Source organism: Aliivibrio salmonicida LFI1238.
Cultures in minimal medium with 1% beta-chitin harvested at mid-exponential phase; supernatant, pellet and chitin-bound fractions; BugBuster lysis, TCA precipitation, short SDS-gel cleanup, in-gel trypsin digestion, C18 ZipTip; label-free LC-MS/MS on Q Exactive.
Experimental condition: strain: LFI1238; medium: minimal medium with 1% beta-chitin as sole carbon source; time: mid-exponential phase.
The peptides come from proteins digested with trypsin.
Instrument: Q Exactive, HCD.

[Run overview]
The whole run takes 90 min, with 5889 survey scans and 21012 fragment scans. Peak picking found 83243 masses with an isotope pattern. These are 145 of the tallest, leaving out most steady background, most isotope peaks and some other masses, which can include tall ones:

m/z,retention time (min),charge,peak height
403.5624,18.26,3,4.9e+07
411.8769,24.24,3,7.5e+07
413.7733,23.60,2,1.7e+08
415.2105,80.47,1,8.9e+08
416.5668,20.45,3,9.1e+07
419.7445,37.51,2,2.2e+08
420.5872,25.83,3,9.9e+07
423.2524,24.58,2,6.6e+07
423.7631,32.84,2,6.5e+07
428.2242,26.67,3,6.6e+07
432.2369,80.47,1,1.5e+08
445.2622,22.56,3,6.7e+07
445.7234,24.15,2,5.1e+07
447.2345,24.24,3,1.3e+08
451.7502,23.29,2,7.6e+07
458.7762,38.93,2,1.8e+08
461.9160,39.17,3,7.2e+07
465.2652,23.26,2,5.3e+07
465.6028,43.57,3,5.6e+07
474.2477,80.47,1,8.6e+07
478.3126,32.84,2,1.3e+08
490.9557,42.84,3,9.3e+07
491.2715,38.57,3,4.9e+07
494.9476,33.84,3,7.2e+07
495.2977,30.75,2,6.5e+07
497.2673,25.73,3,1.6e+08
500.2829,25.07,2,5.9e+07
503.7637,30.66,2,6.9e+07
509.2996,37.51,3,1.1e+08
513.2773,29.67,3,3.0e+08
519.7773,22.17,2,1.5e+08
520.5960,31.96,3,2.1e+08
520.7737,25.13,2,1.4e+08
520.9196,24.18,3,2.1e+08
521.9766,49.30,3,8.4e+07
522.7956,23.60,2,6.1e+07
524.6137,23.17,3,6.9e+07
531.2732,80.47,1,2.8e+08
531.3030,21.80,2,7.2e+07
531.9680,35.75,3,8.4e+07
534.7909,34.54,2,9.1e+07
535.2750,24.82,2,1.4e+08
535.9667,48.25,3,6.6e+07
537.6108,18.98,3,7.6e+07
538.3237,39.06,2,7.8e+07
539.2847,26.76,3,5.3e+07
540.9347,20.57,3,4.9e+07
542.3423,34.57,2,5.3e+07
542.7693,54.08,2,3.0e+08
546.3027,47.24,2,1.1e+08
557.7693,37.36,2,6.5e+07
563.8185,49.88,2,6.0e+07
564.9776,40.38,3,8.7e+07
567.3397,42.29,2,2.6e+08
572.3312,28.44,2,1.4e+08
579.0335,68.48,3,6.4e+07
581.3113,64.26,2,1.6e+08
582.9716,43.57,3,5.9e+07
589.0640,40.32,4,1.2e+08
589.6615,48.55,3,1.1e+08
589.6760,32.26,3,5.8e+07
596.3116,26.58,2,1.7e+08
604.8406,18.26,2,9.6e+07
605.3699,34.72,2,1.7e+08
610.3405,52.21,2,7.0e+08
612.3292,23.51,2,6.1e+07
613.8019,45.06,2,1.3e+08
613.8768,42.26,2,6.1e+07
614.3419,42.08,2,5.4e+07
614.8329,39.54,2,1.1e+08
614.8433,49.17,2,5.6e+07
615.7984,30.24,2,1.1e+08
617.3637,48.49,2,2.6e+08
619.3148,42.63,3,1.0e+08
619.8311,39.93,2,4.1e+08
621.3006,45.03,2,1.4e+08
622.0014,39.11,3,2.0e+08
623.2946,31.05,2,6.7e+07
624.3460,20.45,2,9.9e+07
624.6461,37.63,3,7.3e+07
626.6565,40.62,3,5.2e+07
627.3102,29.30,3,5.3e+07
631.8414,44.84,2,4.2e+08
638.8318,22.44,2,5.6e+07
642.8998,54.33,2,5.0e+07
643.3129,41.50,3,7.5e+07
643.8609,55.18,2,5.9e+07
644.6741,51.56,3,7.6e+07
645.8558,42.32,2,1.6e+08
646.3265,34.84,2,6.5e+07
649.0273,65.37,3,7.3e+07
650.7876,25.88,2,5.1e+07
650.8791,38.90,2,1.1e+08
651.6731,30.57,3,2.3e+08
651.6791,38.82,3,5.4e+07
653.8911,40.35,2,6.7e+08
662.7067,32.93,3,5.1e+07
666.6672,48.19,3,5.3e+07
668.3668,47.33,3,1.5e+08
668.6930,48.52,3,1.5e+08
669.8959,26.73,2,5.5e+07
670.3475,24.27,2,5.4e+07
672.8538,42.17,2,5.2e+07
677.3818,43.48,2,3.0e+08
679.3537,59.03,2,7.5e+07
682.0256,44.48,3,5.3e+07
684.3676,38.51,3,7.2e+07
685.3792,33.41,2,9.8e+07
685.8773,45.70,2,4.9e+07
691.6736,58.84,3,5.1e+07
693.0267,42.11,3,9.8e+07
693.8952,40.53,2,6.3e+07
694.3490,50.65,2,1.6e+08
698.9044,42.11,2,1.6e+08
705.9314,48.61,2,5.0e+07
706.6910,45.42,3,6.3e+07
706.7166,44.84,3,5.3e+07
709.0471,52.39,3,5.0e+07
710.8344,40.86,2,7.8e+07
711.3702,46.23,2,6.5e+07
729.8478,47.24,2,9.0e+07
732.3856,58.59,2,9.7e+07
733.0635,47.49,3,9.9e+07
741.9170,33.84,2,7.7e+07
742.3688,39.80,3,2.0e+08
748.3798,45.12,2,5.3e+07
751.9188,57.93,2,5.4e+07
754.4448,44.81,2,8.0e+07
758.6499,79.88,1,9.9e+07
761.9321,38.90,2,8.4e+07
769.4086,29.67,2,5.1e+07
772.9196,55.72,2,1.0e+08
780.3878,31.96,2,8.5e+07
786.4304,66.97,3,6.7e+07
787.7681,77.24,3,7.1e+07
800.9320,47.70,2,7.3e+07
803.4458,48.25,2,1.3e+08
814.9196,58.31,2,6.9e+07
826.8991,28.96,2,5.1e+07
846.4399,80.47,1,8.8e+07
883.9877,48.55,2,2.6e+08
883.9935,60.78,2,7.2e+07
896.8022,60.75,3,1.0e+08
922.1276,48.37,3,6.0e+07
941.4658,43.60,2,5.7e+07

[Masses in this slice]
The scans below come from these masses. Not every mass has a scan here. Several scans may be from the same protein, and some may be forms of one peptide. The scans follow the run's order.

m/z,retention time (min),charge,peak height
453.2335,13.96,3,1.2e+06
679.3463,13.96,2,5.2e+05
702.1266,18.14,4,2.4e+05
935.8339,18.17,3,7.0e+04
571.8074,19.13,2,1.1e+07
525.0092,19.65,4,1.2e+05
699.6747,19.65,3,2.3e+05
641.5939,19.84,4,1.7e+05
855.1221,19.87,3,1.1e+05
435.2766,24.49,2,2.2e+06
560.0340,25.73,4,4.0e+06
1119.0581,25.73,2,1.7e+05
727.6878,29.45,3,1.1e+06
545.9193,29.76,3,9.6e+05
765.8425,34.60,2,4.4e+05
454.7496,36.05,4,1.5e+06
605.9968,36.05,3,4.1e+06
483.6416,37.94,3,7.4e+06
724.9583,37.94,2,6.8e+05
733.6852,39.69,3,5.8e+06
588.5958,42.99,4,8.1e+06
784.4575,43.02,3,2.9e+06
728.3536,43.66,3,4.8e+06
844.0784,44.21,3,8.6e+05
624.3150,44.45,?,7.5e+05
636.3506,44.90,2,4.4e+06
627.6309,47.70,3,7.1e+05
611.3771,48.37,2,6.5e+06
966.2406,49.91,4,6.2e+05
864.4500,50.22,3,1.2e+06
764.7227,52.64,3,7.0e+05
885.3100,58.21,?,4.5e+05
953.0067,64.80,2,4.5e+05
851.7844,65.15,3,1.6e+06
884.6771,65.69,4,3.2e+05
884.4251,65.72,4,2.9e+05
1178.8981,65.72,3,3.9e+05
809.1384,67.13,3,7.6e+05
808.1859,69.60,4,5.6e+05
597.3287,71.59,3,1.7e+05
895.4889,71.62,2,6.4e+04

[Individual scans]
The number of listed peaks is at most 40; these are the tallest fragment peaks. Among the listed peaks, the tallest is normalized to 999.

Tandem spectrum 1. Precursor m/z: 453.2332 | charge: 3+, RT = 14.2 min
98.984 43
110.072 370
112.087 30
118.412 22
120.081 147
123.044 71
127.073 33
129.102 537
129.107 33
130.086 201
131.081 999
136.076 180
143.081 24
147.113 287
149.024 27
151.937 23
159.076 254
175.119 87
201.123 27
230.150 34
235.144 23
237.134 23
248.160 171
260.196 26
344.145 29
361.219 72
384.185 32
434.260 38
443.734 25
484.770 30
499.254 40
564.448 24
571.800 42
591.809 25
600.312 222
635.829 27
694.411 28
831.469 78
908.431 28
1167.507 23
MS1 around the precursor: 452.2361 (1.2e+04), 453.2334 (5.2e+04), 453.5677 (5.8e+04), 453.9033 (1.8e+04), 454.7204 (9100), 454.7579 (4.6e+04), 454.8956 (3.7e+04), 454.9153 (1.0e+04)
Possible identities: {"SAGSSHHFLSVTK": "99%"}
Assignments: 131.08 is a2; 129.10 is y1-18; 110.07 is Imm-H; 147.11 is y1; 159.08 is b2; 600.31 is y11^2+; 130.09 is y1-17; 248.16 is y2; 120.08 is Imm-F; 831.47 is y7; 571.80 is y10^2+; 434.26 is y4; 230.15 is y2-18; 484.77 is y8^2+; 694.41 is y6; 635.83 is y12^2+; 201.12 is int. LS

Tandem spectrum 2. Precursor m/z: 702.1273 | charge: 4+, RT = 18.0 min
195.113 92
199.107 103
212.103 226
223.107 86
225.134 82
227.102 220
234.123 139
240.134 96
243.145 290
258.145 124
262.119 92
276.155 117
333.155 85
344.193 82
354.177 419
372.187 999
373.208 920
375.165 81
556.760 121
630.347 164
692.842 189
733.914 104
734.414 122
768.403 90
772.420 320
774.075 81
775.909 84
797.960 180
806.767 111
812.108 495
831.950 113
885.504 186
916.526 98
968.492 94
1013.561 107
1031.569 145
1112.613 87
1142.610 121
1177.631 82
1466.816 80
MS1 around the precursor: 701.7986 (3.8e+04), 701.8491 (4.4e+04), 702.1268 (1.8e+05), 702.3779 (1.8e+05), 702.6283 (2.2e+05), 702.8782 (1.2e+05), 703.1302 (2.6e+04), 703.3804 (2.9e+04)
Possible identities: {"GGKEPNYSAAHVKPVKEQLAASGLPEK": "99%"}
Assignments: 372.19 is b4; 373.21 is y3; 812.11 is y23^3+; 354.18 is b4-18; 772.42 is y8; 243.15 is b3; 212.10 is int. PN; 227.10 is int. EP; 885.50 is y9; 797.96 is y15^2+; 630.35 is y6; 258.15 is y2-18; 734.41 is y14^2+ iso1; 1142.61 is y11; 556.76 is b11^2+; 276.16 is y2; 1013.56 is y10; 733.91 is y14^2+; 199.11 is int. EP-28; 768.40 is b15^2+; 225.13 is b3-18; 344.19 is a4; 375.17 is int. PNY; 774.08 is b23^3+; 1466.82 is y14

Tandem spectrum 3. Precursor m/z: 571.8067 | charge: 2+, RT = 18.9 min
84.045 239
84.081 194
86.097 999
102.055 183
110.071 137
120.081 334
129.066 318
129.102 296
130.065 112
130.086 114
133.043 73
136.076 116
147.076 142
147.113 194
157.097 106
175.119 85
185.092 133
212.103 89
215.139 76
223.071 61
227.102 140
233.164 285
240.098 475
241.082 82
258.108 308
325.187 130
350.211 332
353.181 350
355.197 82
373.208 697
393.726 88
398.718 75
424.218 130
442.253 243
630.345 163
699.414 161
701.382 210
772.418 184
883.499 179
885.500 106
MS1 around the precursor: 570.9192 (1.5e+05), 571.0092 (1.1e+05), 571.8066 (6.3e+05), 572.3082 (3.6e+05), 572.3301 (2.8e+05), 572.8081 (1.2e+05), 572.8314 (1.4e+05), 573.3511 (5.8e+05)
Relative to scan 2, this peptide measures about 1662.88 Da lighter. Shared peaks include scan 2's y3, y6, y8 and y9.
Possible identities: {"EQLAASGLPEK": "99%"}
Assignments: 86.10 is Imm-L/I; 373.21 is y3; 240.10 is b2-18; 353.18 is b3-18; 258.11 is b2; 129.10 is y1-18; 84.05 is Imm-E-18; 701.38 is y7; 84.08 is Imm-K-17; 147.11 is y1; 772.42 is y8; 102.06 is a1; 630.35 is y6; 227.10 is int. PE; 424.22 is b4-18; 130.09 is y1-17; 885.50 is y9; 241.08 is b2-17; 355.20 is y3-18

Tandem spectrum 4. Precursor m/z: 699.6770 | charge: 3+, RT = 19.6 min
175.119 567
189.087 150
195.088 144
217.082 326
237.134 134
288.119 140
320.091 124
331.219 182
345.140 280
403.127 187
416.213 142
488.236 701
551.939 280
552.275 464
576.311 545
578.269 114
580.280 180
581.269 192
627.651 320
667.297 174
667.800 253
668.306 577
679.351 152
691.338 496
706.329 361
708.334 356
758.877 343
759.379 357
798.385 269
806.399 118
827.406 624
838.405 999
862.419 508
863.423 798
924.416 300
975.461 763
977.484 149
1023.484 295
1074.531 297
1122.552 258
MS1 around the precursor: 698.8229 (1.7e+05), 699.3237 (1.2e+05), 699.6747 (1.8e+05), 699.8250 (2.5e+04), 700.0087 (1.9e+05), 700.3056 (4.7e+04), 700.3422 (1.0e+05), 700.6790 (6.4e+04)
Possible identities: {"TDAGVHGTGQVVHFDTNSVR": "99%"}
Assignments: 838.41 is y7; 975.46 is y8; 488.24 is y8^2+; 827.41 is y15^2+; 175.12 is y1; 576.31 is y5; 691.34 is y6; 759.38 is y14^2+ iso1; 758.88 is y14^2+; 217.08 is b2; 627.65 is y18^3+; 924.42 is b10; 1074.53 is y9; 1023.48 is b11; 345.14 is b4; 1122.55 is b12; 581.27 is b6; 189.09 is a2; 195.09 is int. HG; 288.12 is b3; 237.13 is int. VH
Probable co-eluting peptide: GDM[Oxidation]TIGVGAGQMSR/2 at m/z 698.32, with 320.09 is b3; 578.27 is y5; 706.33 is y7; 862.42 is y9

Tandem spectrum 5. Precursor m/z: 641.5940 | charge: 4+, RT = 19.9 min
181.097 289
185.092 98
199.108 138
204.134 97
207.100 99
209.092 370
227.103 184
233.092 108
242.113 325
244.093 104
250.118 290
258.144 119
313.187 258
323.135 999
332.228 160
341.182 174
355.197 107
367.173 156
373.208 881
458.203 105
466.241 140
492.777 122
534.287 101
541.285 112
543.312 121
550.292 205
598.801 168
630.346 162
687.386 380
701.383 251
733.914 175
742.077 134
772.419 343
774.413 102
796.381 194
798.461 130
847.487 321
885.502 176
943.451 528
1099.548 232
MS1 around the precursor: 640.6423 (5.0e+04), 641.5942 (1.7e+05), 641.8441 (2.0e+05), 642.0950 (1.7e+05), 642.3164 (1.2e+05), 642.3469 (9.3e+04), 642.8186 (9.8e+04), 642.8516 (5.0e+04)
Against scan 2, the neutral mass is about 242.13 Da lighter. Shared peaks include that scan's y3, y6, y8, y9 and y14^2+.
Possible identities: {"EPNYSAAHVKPVKEQLAASGLPEK": "90%"}
Assignments: 323.14 is b3-18; 373.21 is y3; 687.39 is y20^3+; 209.09 is b2-18; 772.42 is y8; 847.49 is y16^2+; 313.19 is int. QLA; 701.38 is y7; 227.10 is b2; 885.50 is y9; 733.91 is y14^2+; 630.35 is y6; 367.17 is int. SAAH; 199.11 is a2; 543.31 is y5; 258.14 is y2-18; 355.20 is y3-18
Probable co-eluting peptide: SPGVFFDSDKGK/2 at m/z 642.32, with 185.09 is b2; 204.13 is y2; 242.11 is b3; 332.23 is y3; 341.18 is b4; 534.29 is y5; 796.38 is y7; 943.45 is y8; 1099.55 is y10

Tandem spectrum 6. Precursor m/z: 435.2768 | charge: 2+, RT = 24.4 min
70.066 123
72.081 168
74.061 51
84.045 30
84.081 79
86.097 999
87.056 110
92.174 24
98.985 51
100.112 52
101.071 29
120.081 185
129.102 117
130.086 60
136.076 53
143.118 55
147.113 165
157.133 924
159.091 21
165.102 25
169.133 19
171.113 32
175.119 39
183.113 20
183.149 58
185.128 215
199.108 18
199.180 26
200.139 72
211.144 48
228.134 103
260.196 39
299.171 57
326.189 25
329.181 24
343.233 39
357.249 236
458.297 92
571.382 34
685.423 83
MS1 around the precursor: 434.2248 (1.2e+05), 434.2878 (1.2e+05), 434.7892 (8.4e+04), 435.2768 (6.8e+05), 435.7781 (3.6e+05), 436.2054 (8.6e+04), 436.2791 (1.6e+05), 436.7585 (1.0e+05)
Possible identities: {"ALNITPIK": "99%"}
Assignments: 86.10 is Imm-L/I; 157.13 is a2; 357.25 is y3; 185.13 is b2; 147.11 is y1; 70.07 is Imm-P; 129.10 is y1-18; 87.06 is Imm-N; 228.13 is int. LN; 458.30 is y4; 685.42 is y6; 84.08 is Imm-K-17; 200.14 is int. LN-28; 130.09 is y1-17; 183.15 is int. PI-28; 299.17 is b3; 74.06 is Imm-T; 211.14 is int. PI; 260.20 is y2; 571.38 is y5; 171.11 is int. TP-28; 329.18 is int. NIT; 199.11 is int. TP

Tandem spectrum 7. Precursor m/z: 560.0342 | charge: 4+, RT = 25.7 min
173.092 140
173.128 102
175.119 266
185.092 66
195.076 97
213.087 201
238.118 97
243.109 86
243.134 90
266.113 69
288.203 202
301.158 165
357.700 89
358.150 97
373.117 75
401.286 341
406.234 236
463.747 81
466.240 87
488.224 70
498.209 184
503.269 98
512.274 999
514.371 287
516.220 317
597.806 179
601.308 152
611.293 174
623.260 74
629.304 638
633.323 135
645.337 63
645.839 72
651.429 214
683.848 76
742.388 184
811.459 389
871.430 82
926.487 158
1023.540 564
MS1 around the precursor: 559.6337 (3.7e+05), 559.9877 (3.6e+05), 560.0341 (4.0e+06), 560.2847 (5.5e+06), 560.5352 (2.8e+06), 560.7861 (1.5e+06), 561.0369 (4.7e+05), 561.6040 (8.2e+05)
Possible identities: {"YGHSAIIETAGNPDC[Carbamidomethyl]HIILR": "99%"}
Assignments: 512.27 is y8^2+; 629.30 is b6; 1023.54 is y8; 811.46 is y6; 401.29 is y3; 516.22 is b5; 514.37 is y4; 175.12 is y1; 406.23 is y6^2+; 651.43 is y5; 288.20 is y2; 213.09 is int. PD; 742.39 is b7; 498.21 is b5-18; 597.81 is y10^2+; 611.29 is b6-18; 926.49 is y7; 601.31 is a6; 173.09 is int. TA; 633.32 is y11^2+; 503.27 is y8-18^2+; 358.15 is b3; 243.13 is int. IE; 243.11 is int. AGN; 871.43 is b8; 463.75 is y7^2+; 683.85 is y12^2+; 373.12 is int. PDC[Carbamidomethyl]; 623.26 is int. PDC[Carbamidomethyl]HI; 488.22 is a5; 185.09 is int. PD-28

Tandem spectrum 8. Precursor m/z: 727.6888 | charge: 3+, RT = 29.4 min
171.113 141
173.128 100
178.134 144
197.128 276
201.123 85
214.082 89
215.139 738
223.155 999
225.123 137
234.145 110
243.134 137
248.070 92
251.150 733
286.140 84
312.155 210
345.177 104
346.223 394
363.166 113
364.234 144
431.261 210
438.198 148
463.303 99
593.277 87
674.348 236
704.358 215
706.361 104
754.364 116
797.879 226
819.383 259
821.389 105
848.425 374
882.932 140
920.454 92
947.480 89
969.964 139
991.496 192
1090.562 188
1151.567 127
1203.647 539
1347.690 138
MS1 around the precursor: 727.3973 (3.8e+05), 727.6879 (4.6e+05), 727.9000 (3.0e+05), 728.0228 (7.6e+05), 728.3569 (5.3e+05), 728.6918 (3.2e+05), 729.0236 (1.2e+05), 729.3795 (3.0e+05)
Possible identities: {"ELSSGLSC[Carbamidomethyl]PVGFKN[Deamidated]GTDGNIK": "99%"}
Assignments: 215.14 is a2; 819.38 is y8; 797.88 is y15^2+; 704.36 is y7; 312.16 is b3-18; 431.26 is y4; 882.93 is y17^2+; 969.96 is y19^2+; 1347.69 is y13; 225.12 is b2-18; 243.13 is b2; 1151.57 is y11; 754.36 is y14^2+; 345.18 is int. LSSG; 947.48 is y9

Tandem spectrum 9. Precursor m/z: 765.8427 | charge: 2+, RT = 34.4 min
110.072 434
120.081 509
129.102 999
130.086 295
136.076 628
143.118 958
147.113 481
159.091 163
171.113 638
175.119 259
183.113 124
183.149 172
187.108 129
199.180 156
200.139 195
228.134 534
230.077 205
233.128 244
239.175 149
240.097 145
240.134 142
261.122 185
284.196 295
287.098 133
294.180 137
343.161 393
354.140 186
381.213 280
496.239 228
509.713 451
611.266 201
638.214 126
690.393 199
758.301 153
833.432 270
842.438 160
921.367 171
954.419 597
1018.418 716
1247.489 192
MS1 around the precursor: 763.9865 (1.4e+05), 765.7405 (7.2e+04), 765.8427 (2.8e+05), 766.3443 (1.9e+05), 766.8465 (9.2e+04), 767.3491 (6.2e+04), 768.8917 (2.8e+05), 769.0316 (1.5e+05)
Possible identities: {"GLINDPYM[Oxidation]DDSFK": "99%"}
Assignments: 129.10 is y1-18; 143.12 is a2; 1018.42 is y8; 171.11 is b2; 136.08 is Imm-Y; 954.42 is y8-64; 228.13 is int. IN; 120.08 is Imm-F; 147.11 is y1; 509.71 is y8^2+; 343.16 is int. IND; 284.20 is b3; 130.09 is y1-17; 381.21 is y3; 233.13 is int. PY-28; 496.24 is y4; 230.08 is int. ND; 611.27 is y5; 200.14 is int. IN-28; 1247.49 is y10; 261.12 is int. PY; 921.37 is y7; 758.30 is y6; 294.18 is y2; 638.21 is int. PYM[Oxidation]DD

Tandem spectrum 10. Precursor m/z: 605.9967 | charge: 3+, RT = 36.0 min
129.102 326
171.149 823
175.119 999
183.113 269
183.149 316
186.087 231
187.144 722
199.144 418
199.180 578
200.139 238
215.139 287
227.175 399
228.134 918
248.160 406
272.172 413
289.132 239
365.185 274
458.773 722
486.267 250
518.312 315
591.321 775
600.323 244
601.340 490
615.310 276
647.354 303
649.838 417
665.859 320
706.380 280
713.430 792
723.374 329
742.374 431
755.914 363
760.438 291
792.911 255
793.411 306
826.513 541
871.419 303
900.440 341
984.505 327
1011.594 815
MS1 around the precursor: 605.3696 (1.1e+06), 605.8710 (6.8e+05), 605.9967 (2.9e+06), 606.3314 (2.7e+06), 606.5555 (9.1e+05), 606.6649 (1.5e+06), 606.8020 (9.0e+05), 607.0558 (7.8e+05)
Possible identities: {"TLRDELGDRLEIVMR": "99%"}
Assignments: 175.12 is y1; 187.14 is a2; 458.77 is y7^2+; 601.34 is y10^2+; 649.84 is b11^2+; 755.91 is b13^2+; 900.44 is b8; 723.37 is y12^2+; 665.86 is y11^2+; 518.31 is y4; 793.41 is y13-17^2+ iso1; 647.35 is y5; 760.44 is y6; 215.14 is b2; 706.38 is b12^2+; 615.31 is b5; 792.91 is y13-17^2+; 486.27 is b4; 600.32 is precursor-17^3+; 289.13 is y2-17

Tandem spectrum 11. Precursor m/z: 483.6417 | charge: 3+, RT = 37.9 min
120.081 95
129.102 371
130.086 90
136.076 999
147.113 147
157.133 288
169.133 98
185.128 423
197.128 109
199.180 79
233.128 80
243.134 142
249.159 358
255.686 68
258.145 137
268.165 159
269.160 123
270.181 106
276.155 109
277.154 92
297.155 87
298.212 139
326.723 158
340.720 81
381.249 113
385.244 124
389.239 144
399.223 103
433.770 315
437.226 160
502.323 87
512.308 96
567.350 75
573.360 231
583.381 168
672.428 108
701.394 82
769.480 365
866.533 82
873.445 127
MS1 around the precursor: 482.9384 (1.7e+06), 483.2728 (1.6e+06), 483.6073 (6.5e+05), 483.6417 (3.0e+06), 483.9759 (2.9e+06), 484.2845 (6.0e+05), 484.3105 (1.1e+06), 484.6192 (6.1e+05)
Possible identities: {"VKELLPPVAILEK": "99%"}
Assignments: 129.10 is y1-18; 769.48 is y7; 433.77 is y8^2+; 573.36 is y5; 583.38 is b5; 268.17 is int. PVA; 147.11 is y1; 389.24 is y3; 298.21 is int. AIL; 258.15 is y2-18; 385.24 is y7^2+; 381.25 is int. PVAI; 276.16 is y2; 672.43 is y6; 130.09 is y1-17; 502.32 is y4; 866.53 is y8; 340.72 is b6^2+

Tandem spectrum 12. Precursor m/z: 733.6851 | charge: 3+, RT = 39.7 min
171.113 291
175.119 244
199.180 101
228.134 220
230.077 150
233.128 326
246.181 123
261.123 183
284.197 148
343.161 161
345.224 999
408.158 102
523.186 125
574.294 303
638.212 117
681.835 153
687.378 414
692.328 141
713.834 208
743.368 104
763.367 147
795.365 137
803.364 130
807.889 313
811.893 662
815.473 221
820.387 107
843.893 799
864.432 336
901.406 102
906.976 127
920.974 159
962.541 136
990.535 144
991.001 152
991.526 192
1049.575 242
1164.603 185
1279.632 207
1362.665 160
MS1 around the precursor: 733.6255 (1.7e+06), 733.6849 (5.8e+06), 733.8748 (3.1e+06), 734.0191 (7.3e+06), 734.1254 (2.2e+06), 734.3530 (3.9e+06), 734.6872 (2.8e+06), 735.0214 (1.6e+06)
Compared with scan 9, this peptide measures about 668.36 Da heavier. The peaks in common include scan 9's b2 and b3. Shifted by that mass: scan 9's y1 to 815.47 (y7 here), y2 to 962.54 (y8 here), y3 to 1049.58 (y9 here), y4 to 1164.60 (y10 here), y5 to 1279.63 (y11 here).
Possible identities: {"GLINDPYM[Oxidation]DDSFKLNDGLR": "99%"}
Assignments: 345.22 is y3; 843.89 is y14^2+; 811.89 is y14-64^2+; 687.38 is y6; 233.13 is int. PY-28; 574.29 is y5; 171.11 is b2; 175.12 is y1; 1049.58 is y9; 815.47 is y7; 228.13 is int. IN; 713.83 is y12^2+; 1279.63 is y11; 1164.60 is y10; 261.12 is int. PY; 343.16 is int. IND; 1362.67 is y12-64; 681.84 is y12-64^2+; 230.08 is int. ND; 284.20 is b3; 763.37 is y13-64^2+; 795.37 is y13^2+; 962.54 is y8; 523.19 is int. DPYM[Oxidation]; 638.21 is int. PYM[Oxidation]DD; 408.16 is int. PYM[Oxidation]; 901.41 is y15^2+

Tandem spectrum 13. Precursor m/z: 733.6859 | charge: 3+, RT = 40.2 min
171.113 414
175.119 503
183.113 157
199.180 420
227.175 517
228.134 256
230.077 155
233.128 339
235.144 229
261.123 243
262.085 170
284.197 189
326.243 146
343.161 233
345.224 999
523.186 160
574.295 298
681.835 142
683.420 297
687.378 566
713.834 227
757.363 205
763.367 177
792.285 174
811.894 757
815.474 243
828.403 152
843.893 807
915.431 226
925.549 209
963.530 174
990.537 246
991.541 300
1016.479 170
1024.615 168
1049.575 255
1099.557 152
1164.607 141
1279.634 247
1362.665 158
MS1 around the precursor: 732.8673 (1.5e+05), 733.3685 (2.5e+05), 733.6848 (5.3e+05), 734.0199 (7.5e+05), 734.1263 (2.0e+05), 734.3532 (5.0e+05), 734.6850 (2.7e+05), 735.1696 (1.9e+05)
The same precursor as scan 12. Recurring here: scan 12's y5, y6, y7, y9, y10, y11, y12^2+ and y14^2+.
Possible identities: {"GLINDPYM[Oxidation]DDSFKLNDGLR": "99%"}
Assignments: 345.22 is y3; 843.89 is y14^2+; 811.89 is y14-64^2+; 687.38 is y6; 227.18 is int. LI; 175.12 is y1; 199.18 is int. LI-28; 171.11 is b2; 233.13 is int. PY-28; 574.30 is y5; 228.13 is int. IN; 1049.58 is y9; 1279.63 is y11; 815.47 is y7; 261.12 is int. PY; 343.16 is int. IND; 713.83 is y12^2+; 284.20 is b3; 523.19 is int. DPYM[Oxidation]; 1362.67 is y12-64; 230.08 is int. ND; 681.84 is y12-64^2+; 1164.61 is y10

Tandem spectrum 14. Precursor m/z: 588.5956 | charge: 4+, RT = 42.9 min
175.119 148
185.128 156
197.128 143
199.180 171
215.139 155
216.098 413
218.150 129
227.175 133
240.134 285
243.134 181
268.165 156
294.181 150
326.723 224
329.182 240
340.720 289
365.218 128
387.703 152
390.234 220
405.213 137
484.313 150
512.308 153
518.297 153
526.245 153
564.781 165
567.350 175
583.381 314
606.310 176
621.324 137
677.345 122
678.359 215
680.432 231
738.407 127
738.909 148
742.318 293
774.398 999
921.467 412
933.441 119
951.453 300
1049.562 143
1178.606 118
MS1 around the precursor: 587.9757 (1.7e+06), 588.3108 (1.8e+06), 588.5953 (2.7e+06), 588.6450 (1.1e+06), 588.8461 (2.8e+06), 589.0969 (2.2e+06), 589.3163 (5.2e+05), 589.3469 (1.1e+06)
Compared with scan 11, the neutral mass is about 902.45 Da heavier. The peaks in common include scan 11's b5 and b6^2+. Moved by the same mass: that scan's y1 to 1049.56 (y10 here), y2 to 1178.61 (y11 here).
Possible identities: {"VKELLPPVAILEKFPATDTAAK": "99%"}
Assignments: 774.40 is y8; 921.47 is y9; 583.38 is b5; 340.72 is b6^2+; 680.43 is b6; 390.23 is y4; 243.13 is int. EL; 606.31 is y6; 199.18 is int. LL-28; 268.17 is int. PVA; 185.13 is int. AI; 215.14 is int. EL-28; 518.30 is int. LEKF; 387.70 is y8^2+; 294.18 is int. PPV; 484.31 is int. KELL; 738.91 is y14^2+ iso1; 1049.56 is y10; 197.13 is int. PV; 405.21 is int. EKF; 227.18 is int. LL; 218.15 is y2; 365.22 is int. PPVA; 738.41 is y14^2+; 677.35 is y7; 1178.61 is y11

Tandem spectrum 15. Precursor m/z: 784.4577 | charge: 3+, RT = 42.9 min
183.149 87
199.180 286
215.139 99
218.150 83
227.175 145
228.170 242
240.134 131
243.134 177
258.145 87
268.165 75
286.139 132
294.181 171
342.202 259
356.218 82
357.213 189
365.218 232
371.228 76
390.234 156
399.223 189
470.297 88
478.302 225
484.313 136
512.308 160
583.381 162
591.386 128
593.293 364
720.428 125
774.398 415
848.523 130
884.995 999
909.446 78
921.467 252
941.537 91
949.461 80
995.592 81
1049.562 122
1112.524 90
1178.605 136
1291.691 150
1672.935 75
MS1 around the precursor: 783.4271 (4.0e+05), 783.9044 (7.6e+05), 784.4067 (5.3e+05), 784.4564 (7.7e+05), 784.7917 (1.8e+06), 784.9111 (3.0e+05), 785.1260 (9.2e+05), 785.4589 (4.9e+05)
The same neutral mass as scan 14, at another charge and at about the same time. The peaks in common include that scan's b5, y2, y4, y8, y9, y10 and y11.
Possible identities: {"VKELLPPVAILEKFPATDTAAK": "99%"}
Assignments: 885.00 is y17^2+; 774.40 is y8; 199.18 is int. LL-28; 921.47 is y9; 228.17 is b2; 365.22 is int. PPVA; 478.30 is int. PPVAI; 357.21 is b3; 243.13 is int. EL; 294.18 is int. PPV; 583.38 is b5; 390.23 is y4; 1291.69 is y12; 227.18 is int. LL; 1178.61 is y11; 484.31 is int. KELL; 240.13 is int. KE-18; 591.39 is int. PPVAIL; 1049.56 is y10; 215.14 is int. EL-28; 941.54 is y18^2+; 470.30 is b4; 258.15 is int. KE; 218.15 is y2; 356.22 is int. ELL; 371.23 is int. KEL; 268.17 is int. PVA

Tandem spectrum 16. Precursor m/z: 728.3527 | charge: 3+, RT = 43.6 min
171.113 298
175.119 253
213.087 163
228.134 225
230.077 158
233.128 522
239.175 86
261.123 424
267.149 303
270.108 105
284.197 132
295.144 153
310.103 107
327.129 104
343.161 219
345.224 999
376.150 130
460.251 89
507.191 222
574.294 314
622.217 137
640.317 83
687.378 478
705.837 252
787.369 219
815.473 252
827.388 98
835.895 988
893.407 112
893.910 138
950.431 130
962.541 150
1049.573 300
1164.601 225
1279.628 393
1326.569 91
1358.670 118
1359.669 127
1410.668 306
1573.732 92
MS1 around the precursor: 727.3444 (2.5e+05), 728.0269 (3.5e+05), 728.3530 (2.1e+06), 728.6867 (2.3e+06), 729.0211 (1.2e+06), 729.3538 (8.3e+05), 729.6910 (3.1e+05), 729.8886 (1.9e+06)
Relative to scan 12, this peptide measures about 16.00 Da lighter. The peaks in common include scan 12's y3, y5, y6, y7, y8, y9, y10 and y11. Moved by the same mass, divided by the ion's charge: that scan's y12^2+ to 705.84, y13^2+ to 787.37, y14^2+ to 835.90, y15^2+ to 893.41.
Possible identities: {"GLINDPYMDDSFKLNDGLR": "99%"}
Assignments: 345.22 is y3; 835.90 is y14^2+; 233.13 is int. PY-28; 687.38 is y6; 261.12 is int. PY; 1279.63 is y11; 574.29 is y5; 1410.67 is y12; 1049.57 is y9; 171.11 is b2; 175.12 is y1; 705.84 is y12^2+; 815.47 is y7; 228.13 is int. IN; 1164.60 is y10; 507.19 is int. DPYM; 787.37 is y13^2+; 343.16 is int. IND; 213.09 is int. DP; 230.08 is int. ND; 962.54 is y8; 893.91 is y15^2+ iso1; 622.22 is int. PYMDD; 284.20 is b3; 376.15 is int. DPY; 950.43 is y16^2+; 893.41 is y15^2+; 327.13 is int. NDP; 827.39 is y14-17^2+; 1573.73 is y13; 460.25 is y4; 640.32 is y11^2+

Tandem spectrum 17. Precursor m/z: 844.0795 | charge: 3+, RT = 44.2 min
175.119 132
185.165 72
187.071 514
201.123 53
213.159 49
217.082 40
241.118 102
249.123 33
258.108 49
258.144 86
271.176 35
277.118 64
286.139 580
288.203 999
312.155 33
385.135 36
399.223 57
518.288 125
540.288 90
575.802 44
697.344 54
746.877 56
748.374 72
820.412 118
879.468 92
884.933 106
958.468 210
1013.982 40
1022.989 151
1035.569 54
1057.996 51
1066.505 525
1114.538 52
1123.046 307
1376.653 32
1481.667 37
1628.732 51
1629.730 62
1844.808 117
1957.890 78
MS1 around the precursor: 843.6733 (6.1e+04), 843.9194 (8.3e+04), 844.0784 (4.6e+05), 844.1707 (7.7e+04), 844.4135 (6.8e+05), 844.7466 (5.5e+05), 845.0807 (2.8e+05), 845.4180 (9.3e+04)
Possible identities: {"DAVLSEFEFVNEDRPLEHDLR": "99%"}
Assignments: 288.20 is y2; 286.14 is b3; 1066.51 is y17^2+; 187.07 is b2; 1123.05 is y18^2+; 958.47 is y15^2+; 1022.99 is y16^2+; 175.12 is y1; 518.29 is y8^2+; 820.41 is y13^2+; 884.93 is y14^2+; 879.47 is y7; 540.29 is y4; 258.14 is a3; 185.17 is int. VL-28; 277.12 is int. EF; 399.22 is b4; 746.88 is y12^2+; 1035.57 is y8; 697.34 is y11^2+; 201.12 is int. LS; 1114.54 is y18-17^2+; 1058.00 is y17-17^2+; 213.16 is int. VL; 575.80 is y9^2+; 1013.98 is y16-18^2+; 217.08 is int. SE; 271.18 is y2-17; 249.12 is int. EF-28; 1376.65 is y11-17

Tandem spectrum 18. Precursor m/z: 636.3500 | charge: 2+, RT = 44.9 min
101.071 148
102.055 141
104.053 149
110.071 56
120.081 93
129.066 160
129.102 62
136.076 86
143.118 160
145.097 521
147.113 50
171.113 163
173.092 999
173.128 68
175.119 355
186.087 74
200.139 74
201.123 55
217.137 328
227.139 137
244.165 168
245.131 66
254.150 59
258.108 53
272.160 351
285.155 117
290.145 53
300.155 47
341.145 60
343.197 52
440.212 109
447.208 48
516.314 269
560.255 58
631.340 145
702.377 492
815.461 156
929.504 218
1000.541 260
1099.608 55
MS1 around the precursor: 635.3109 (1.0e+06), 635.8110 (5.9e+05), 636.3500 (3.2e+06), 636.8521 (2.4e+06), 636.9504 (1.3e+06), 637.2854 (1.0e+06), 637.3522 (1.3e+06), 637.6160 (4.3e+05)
Possible identities: {"TAVANIADLLDR": "99%"}
Assignments: 173.09 is b2; 145.10 is a2; 702.38 is y6; 175.12 is y1; 272.16 is b3; 516.31 is y4; 1000.54 is y9; 929.50 is y8; 244.17 is a3; 171.11 is int. AV; 143.12 is int. AV-28; 815.46 is y7; 631.34 is y5; 285.16 is int. VAN; 440.21 is b5-17; 186.09 is int. AN; 254.15 is b3-18; 1099.61 is y10; 290.15 is y2; 343.20 is b4; 300.16 is int. IAD

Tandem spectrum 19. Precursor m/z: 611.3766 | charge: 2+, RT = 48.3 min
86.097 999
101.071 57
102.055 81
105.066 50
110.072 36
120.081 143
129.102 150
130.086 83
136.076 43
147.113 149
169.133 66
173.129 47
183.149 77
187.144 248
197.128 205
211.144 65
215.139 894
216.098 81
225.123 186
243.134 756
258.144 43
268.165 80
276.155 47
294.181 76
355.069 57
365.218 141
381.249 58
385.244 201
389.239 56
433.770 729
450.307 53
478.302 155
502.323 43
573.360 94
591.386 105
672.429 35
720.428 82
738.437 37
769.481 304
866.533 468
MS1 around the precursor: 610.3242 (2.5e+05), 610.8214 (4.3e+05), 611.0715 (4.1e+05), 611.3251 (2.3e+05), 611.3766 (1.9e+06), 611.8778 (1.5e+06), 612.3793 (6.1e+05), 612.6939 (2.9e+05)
Against scan 11, the neutral mass is about 227.16 Da lighter. Shared peaks include that scan's y3, y4, y5, y6, y7, y7^2+, y8 and y8^2+.
Possible identities: {"ELLPPVAILEK": "99%"}
Assignments: 86.10 is Imm-L/I; 215.14 is a2; 243.13 is b2; 433.77 is y8^2+; 866.53 is y8; 769.48 is y7; 197.13 is int. PV; 385.24 is y7^2+; 225.12 is b2-18; 478.30 is int. PPVAI; 129.10 is y1-18; 147.11 is y1; 365.22 is int. PPVA; 591.39 is int. PPVAIL; 573.36 is y5; 130.09 is y1-17; 720.43 is b7; 102.06 is a1; 268.17 is int. PVA; 183.15 is int. LP-28; 294.18 is int. PPV; 169.13 is int. PV-28; 211.14 is int. LP; 381.25 is int. PVAI; 389.24 is y3; 276.16 is y2; 258.14 is y2-18; 502.32 is y4; 672.43 is y6

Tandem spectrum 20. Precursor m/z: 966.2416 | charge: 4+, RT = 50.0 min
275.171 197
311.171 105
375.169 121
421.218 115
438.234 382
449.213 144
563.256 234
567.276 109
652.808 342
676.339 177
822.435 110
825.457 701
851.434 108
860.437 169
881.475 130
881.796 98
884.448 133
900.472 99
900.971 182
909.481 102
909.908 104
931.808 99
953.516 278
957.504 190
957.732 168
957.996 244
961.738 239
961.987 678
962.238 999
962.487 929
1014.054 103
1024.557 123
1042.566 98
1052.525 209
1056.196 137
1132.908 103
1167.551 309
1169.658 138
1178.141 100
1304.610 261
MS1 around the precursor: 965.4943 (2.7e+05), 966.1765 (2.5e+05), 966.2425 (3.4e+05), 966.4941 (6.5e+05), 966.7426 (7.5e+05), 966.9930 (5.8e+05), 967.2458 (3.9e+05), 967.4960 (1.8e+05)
Possible identities: {"QSIHNILQGDDDRLLVIIGPC[Carbamidomethyl]SIHDTEAALEYGAK": "90%"}
Assignments: 962.24 is precursor-17^4+ iso1; 962.49 is precursor-17^4+ iso2; 961.99 is precursor-17^4+; 438.23 is y4; 652.81 is y12^2+; 1167.55 is y11; 1304.61 is y12; 961.74 is precursor-18^4+; 563.26 is b5-17; 1052.53 is y10; 275.17 is y3; 957.50 is b17-17^2+; 900.97 is b16-17^2+; 676.34 is b6-17; 449.21 is b4-17; 822.44 is y8; 567.28 is y5; 851.43 is b15-17^2+; 311.17 is b3-18; 1014.05 is b18-17^2+; 1132.91 is y31^3+; 909.48 is b16^2+; 900.47 is b16-18^2+; 1042.57 is b19-17^2+

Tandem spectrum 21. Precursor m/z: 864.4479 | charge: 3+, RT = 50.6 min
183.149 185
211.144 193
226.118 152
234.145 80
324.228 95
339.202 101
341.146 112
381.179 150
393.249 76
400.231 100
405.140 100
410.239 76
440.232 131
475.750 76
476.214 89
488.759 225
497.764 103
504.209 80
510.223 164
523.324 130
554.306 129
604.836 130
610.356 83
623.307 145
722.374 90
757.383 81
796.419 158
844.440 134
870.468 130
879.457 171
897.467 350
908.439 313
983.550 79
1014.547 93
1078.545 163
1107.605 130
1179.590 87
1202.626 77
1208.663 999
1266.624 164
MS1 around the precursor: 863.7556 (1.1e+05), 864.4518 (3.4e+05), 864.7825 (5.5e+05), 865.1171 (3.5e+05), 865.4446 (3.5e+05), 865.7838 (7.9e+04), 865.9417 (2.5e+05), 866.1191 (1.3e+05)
Possible identities: no reliable match

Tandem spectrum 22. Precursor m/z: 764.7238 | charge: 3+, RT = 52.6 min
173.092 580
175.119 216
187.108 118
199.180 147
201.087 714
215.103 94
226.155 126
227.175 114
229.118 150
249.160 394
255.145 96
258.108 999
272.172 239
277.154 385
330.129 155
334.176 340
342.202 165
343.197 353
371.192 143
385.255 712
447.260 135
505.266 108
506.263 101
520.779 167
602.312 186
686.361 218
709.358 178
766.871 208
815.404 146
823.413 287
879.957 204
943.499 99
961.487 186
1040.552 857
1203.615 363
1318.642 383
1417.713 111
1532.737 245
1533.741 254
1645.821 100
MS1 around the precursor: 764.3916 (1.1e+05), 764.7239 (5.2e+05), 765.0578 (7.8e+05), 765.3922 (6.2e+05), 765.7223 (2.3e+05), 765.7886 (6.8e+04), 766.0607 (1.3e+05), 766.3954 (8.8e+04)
Possible identities: {"AEGLYLIDVDYPKEWDLPR": "99%"}
Assignments: 258.11 is b3; 1040.55 is y8; 201.09 is b2; 385.26 is y3; 173.09 is a2; 249.16 is int. LY-28; 277.15 is int. LY; 1318.64 is y10; 1203.62 is y9; 343.20 is a4; 334.18 is int. GLY; 823.41 is y13^2+; 1533.74 is y12 iso1; 1532.74 is y12; 272.17 is y2; 686.36 is y5; 175.12 is y1; 766.87 is y12^2+; 879.96 is y14^2+; 602.31 is y9^2+; 961.49 is y15^2+; 709.36 is y11^2+; 520.78 is y8^2+; 342.20 is int. LID; 330.13 is int. DVD; 229.12 is int. ID; 199.18 is int. LI-28; 815.40 is y6; 371.19 is b4; 447.26 is int. GLYL; 226.16 is int. PK; 187.11 is int. DV-28; 227.18 is int. LI; 1417.71 is y11; 505.27 is int. YLID; 1645.82 is y13; 943.50 is y7; 255.15 is y2-17; 215.10 is int. DV

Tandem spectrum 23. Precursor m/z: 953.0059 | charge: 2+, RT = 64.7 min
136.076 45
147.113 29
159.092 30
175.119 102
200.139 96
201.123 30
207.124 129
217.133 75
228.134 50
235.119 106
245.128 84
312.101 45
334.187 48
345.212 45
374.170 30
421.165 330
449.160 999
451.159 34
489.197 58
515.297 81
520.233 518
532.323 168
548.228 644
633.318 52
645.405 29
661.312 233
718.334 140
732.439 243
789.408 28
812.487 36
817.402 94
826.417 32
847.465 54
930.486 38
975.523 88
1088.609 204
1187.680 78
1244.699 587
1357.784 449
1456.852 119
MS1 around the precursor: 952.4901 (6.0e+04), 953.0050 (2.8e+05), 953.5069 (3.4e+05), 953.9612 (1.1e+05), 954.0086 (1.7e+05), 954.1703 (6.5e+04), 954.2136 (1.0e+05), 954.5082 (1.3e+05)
Possible identities: {"C[Pyro-carbamidomethyl]APHVIGVLQDSLPFLR": "70%"}
Assignments: 449.16 is b4; 548.23 is b5; 1244.70 is y11; 520.23 is a5; 1357.78 is y12; 421.17 is a4; 732.44 is y6; 661.31 is b6; 1088.61 is y9; 532.32 is y4; 718.33 is b7; 207.12 is int. PH-28; 1456.85 is y13; 235.12 is int. PH; 175.12 is y1; 817.40 is b8; 975.52 is y8; 245.13 is int. PF; 515.30 is y4-17; 1187.68 is y10; 217.13 is int. PF-28; 847.47 is y7; 633.32 is a6; 334.19 is int. PHV; 312.10 is b3; 930.49 is b9; 201.12 is int. SL; 645.41 is y5; 789.41 is a8

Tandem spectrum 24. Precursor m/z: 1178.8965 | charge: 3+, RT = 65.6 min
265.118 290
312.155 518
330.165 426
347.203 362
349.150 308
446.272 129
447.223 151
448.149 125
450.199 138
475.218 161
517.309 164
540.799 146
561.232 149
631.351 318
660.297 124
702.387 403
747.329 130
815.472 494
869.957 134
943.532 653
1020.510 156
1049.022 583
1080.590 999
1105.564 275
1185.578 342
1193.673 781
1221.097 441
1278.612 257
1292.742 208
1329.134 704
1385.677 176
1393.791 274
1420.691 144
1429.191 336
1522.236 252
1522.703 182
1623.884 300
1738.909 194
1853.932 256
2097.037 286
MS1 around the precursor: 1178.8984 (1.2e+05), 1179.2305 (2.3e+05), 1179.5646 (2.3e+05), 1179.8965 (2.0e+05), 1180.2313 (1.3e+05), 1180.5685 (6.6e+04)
Possible identities: {"VETYGQSITDAC[Carbamidomethyl]IGWDDTETVLHQLANAVTAR": "98%"}
Assignments: 1080.59 is y10; 1193.67 is y11; 1329.13 is y24^2+; 943.53 is y9; 1049.02 is y19^2+; 312.16 is b3-18; 815.47 is y8; 1221.10 is y22^2+; 330.17 is b3; 702.39 is y7; 347.20 is y3; 1185.58 is y21^2+; 1429.19 is y26^2+; 631.35 is y6; 349.15 is int. YGQ; 1623.88 is y15; 265.12 is int. TY; 2097.04 is y19; 1105.56 is y20^2+; 1393.79 is y13; 1278.61 is y23^2+; 1853.93 is y17; 1292.74 is y12; 1738.91 is y16; 1385.68 is y25^2+; 517.31 is y5; 475.22 is b4-18; 1020.51 is y18^2+; 540.80 is y10^2+; 1420.69 is y26-17^2+; 450.20 is int. TYGQ; 869.96 is y16^2+; 747.33 is b7-18; 446.27 is y4; 448.15 is int. TDAC[Carbamidomethyl]; 660.30 is b6-18

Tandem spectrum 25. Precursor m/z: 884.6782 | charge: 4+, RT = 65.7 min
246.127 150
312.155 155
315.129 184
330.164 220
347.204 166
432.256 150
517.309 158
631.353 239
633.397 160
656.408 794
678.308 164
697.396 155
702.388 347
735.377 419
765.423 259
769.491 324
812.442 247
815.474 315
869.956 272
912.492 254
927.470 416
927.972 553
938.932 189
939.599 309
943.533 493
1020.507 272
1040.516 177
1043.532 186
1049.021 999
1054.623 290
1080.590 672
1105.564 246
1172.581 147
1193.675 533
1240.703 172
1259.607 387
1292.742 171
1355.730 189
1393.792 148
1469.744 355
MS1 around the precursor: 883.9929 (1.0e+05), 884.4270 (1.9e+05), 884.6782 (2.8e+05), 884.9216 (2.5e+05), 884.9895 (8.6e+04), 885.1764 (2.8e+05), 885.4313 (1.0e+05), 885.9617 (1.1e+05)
Possible identities: {"VETYGQSITDAC[Carbamidomethyl]IGWDDTETVLHQLANAVTAR via the M+1 peak": "99%"}
Assignments: 1049.02 is y19^2+; 1080.59 is y10; 927.97 is y17^2+ iso1; 1193.68 is y11; 943.53 is y9; 927.47 is y17^2+; 702.39 is y7; 815.47 is y8; 869.96 is y16^2+; 1020.51 is y18^2+; 812.44 is y15^2+; 1105.56 is y20^2+; 631.35 is y6; 330.16 is b3; 1040.52 is y19-17^2+; 1292.74 is y12; 347.20 is y3; 678.31 is b6; 517.31 is y5; 697.40 is y13^2+; 312.16 is b3-18; 1393.79 is y13

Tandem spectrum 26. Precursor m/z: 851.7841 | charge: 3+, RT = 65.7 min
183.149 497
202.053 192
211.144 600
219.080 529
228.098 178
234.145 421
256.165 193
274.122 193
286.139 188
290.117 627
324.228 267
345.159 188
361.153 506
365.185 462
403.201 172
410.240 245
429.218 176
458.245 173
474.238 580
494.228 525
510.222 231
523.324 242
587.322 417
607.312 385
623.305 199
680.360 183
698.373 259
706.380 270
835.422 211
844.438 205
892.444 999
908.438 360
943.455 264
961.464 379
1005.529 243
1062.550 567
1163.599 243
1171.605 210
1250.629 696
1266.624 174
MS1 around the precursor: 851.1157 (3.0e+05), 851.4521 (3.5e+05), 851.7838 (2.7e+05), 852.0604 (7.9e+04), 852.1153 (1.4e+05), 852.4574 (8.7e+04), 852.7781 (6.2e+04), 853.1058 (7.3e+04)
Possible identities: no reliable match

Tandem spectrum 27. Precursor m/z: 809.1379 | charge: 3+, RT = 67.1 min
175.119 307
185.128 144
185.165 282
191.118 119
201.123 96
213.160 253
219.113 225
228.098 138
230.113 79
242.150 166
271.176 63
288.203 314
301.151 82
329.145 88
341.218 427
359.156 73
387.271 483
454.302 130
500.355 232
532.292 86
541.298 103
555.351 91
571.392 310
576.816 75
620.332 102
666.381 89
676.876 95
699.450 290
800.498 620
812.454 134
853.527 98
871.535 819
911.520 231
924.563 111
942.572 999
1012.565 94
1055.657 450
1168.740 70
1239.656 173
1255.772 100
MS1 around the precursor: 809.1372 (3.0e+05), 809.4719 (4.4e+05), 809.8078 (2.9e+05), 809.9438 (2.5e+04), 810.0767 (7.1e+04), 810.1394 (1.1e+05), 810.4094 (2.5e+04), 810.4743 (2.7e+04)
Possible identities: {"VLQLTEQVTSASLLAATQALVLR": "99%"}
Assignments: 942.57 is y9; 871.54 is y8; 800.50 is y7; 387.27 is y3; 1055.66 is y10; 341.22 is b3; 288.20 is y2; 571.39 is y5; 175.12 is y1; 699.45 is y6; 185.17 is a2; 213.16 is b2; 500.36 is y4; 911.52 is b8; 1239.66 is b12-18; 242.15 is int. LQ; 185.13 is int. LA; 812.45 is b7; 454.30 is b4; 924.56 is y9-18; 1255.77 is y12; 853.53 is y8-18; 201.12 is int. VT; 1012.57 is b9; 555.35 is b5; 666.38 is b6-18; 301.15 is int. ATQ; 230.11 is int. TQ; 359.16 is int. TEQ; 1168.74 is y11; 271.18 is y2-17

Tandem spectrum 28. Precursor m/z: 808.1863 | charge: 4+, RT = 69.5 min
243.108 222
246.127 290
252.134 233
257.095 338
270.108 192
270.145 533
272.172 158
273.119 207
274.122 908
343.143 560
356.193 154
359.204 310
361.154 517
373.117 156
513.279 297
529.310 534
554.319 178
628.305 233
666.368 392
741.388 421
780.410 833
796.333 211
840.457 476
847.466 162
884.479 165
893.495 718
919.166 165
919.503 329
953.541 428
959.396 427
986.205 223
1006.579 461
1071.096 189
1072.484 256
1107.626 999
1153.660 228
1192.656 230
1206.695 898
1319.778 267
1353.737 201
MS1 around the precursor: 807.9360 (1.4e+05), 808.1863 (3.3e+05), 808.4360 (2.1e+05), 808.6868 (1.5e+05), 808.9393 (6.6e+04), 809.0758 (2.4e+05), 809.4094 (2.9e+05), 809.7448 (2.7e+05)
Possible identities: {"LC[Carbamidomethyl]SLSQGVSGVTHDLLNQIVTLINHGISPR via the M+1 peak": "98%"}
Assignments: 1107.63 is y10; 274.12 is b2; 1206.70 is y11; 780.41 is y7; 893.50 is y8; 343.14 is b3-18; 529.31 is y5; 361.15 is b3; 1006.58 is y9; 666.37 is y6; 919.50 is y26^3+ iso1; 359.20 is y3; 246.13 is a2; 1319.78 is y12; 1192.66 is y22^2+; 243.11 is int. NQ; 273.12 is int. SQG; 1071.10 is y19^2+; 554.32 is y10^2+; 919.17 is y26^3+; 847.47 is y24^3+; 272.17 is y2; 356.19 is int. LNQ

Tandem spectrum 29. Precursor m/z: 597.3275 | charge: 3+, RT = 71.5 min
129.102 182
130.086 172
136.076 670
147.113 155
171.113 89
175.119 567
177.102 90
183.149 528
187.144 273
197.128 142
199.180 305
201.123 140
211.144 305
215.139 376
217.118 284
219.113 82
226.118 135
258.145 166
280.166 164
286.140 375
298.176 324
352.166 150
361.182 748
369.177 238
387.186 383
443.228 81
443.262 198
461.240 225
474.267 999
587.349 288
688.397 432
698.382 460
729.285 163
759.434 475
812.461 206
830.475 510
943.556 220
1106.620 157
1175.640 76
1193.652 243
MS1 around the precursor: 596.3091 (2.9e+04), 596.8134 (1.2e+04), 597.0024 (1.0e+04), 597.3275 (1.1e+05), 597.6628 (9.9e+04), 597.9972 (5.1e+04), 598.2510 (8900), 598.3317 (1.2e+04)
Possible identities: {"GDLTPLSYLAATLIGER": "99%"}
Assignments: 474.27 is y4; 361.18 is y3; 136.08 is Imm-Y; 175.12 is y1; 183.15 is int. PL-28; 830.48 is y8; 759.43 is y7; 688.40 is y6; 387.19 is b4; 215.14 is int. LT; 286.14 is b3; 298.18 is int. PLS; 211.14 is int. PL; 587.35 is y5; 187.14 is int. LT-28; 1193.65 is y11; 369.18 is b4-18; 461.24 is int. PLSY; 943.56 is y9; 812.46 is y8-18; 258.15 is a3; 280.17 is int. PLS-18; 1106.62 is y10; 197.13 is int. LT-18; 201.12 is int. LS; 171.11 is int. IG; 1175.64 is y11-18

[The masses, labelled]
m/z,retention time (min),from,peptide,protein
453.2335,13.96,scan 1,SAGSSHHFLSVTK,aroG
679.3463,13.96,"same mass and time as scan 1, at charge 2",SAGSSHHFLSVTK,aroG
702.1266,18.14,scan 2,GGKEPNYSAAHVKPVKEQLAASGLPEK,aroG
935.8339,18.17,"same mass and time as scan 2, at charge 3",GGKEPNYSAAHVKPVKEQLAASGLPEK,aroG
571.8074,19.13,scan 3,EQLAASGLPEK,aroG
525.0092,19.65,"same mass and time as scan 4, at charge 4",TDAGVHGTGQVVHFDTNSVR,truA
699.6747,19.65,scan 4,TDAGVHGTGQVVHFDTNSVR,truA
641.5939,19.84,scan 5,EPNYSAAHVKPVKEQLAASGLPEK,aroG
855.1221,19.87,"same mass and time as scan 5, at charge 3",EPNYSAAHVKPVKEQLAASGLPEK,aroG
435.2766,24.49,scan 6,ALNITPIK,tyrosine ammonia-lyase (B6EI44)
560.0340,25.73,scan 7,YGHSAIIETAGNPDC[Carbamidomethyl]HIILR,aroG
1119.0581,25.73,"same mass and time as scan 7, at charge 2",YGHSAIIETAGNPDC[Carbamidomethyl]HIILR,aroG
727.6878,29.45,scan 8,ELSSGLSC[Carbamidomethyl]PVGFKN[Deamidated]GTDGNIK,aroG
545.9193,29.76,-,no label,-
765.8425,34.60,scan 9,GLINDPYM[Oxidation]DDSFK,aroG
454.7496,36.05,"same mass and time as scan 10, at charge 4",TLRDELGDRLEIVMR,aroG
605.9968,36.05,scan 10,TLRDELGDRLEIVMR,aroG
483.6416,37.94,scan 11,VKELLPPVAILEK,aroG
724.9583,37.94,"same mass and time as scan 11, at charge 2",VKELLPPVAILEK,aroG
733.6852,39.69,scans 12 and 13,GLINDPYM[Oxidation]DDSFKLNDGLR,aroG
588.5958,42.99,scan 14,VKELLPPVAILEKFPATDTAAK,aroG
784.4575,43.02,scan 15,VKELLPPVAILEKFPATDTAAK,aroG
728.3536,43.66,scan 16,GLINDPYMDDSFKLNDGLR,aroG
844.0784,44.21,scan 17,DAVLSEFEFVNEDRPLEHDLR,tyrosine ammonia-lyase (B6EI44)
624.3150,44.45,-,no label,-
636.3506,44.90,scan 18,TAVANIADLLDR,tyrosine ammonia-lyase (B6EI44)
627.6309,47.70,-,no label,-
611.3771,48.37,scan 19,ELLPPVAILEK,aroG
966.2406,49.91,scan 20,QSIHNILQGDDDRLLVIIGPC[Carbamidomethyl]SIHDTEAALEYGAK,aroG
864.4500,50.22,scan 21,no label,-
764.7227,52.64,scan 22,AEGLYLIDVDYPKEWDLPR,truA
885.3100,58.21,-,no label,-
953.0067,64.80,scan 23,C[Pyro-carbamidomethyl]APHVIGVLQDSLPFLR (uncertain),"tyrosine ammonia-lyase (B6EI44), if the peptide is right"
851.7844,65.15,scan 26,no label,-
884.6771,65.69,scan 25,VETYGQSITDAC[Carbamidomethyl]IGWDDTETVLHQLANAVTAR via the M+1 peak,aroG
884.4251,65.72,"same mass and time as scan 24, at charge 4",VETYGQSITDAC[Carbamidomethyl]IGWDDTETVLHQLANAVTAR,aroG
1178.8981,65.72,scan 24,VETYGQSITDAC[Carbamidomethyl]IGWDDTETVLHQLANAVTAR,aroG
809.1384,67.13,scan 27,VLQLTEQVTSASLLAATQALVLR,tyrosine ammonia-lyase (B6EI44)
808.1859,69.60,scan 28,LC[Carbamidomethyl]SLSQGVSGVTHDLLNQIVTLINHGISPR via the M+1 peak,tyrosine ammonia-lyase (B6EI44)
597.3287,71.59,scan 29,GDLTPLSYLAATLIGER,tyrosine ammonia-lyase (B6EI44)
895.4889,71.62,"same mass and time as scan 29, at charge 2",GDLTPLSYLAATLIGER,tyrosine ammonia-lyase (B6EI44)

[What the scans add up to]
- Scans 1, 2, 3, 5, 7, 8, 9, 10, 11, 12, 13, 14, 15, 16, 19, 20, 24 and 25: 14 peptides of Phospho-2-dehydro-3-deoxyheptonate aldolase (aroG, B6ER72). These scans cover residues 12-33, 40-74, 77-91, 105-123, 173-193, 201-260 and 316-347 of its 350 residues.
- Scans 4 and 22: 2 peptides of tRNA pseudouridine synthase A (truA, B6EIW6). These scans cover residues 50-69 and 233-251 of its 262 residues.
- Scans 6, 17, 18, 27, 28 and 29: 6 peptides of tyrosine ammonia-lyase (VSAL_I2097, B6EI44). These scans cover residues 108-137, 148-164, 181-188, 343-354, 435-457 and 477-497 of its 511 residues. Scan 23 may belong here too.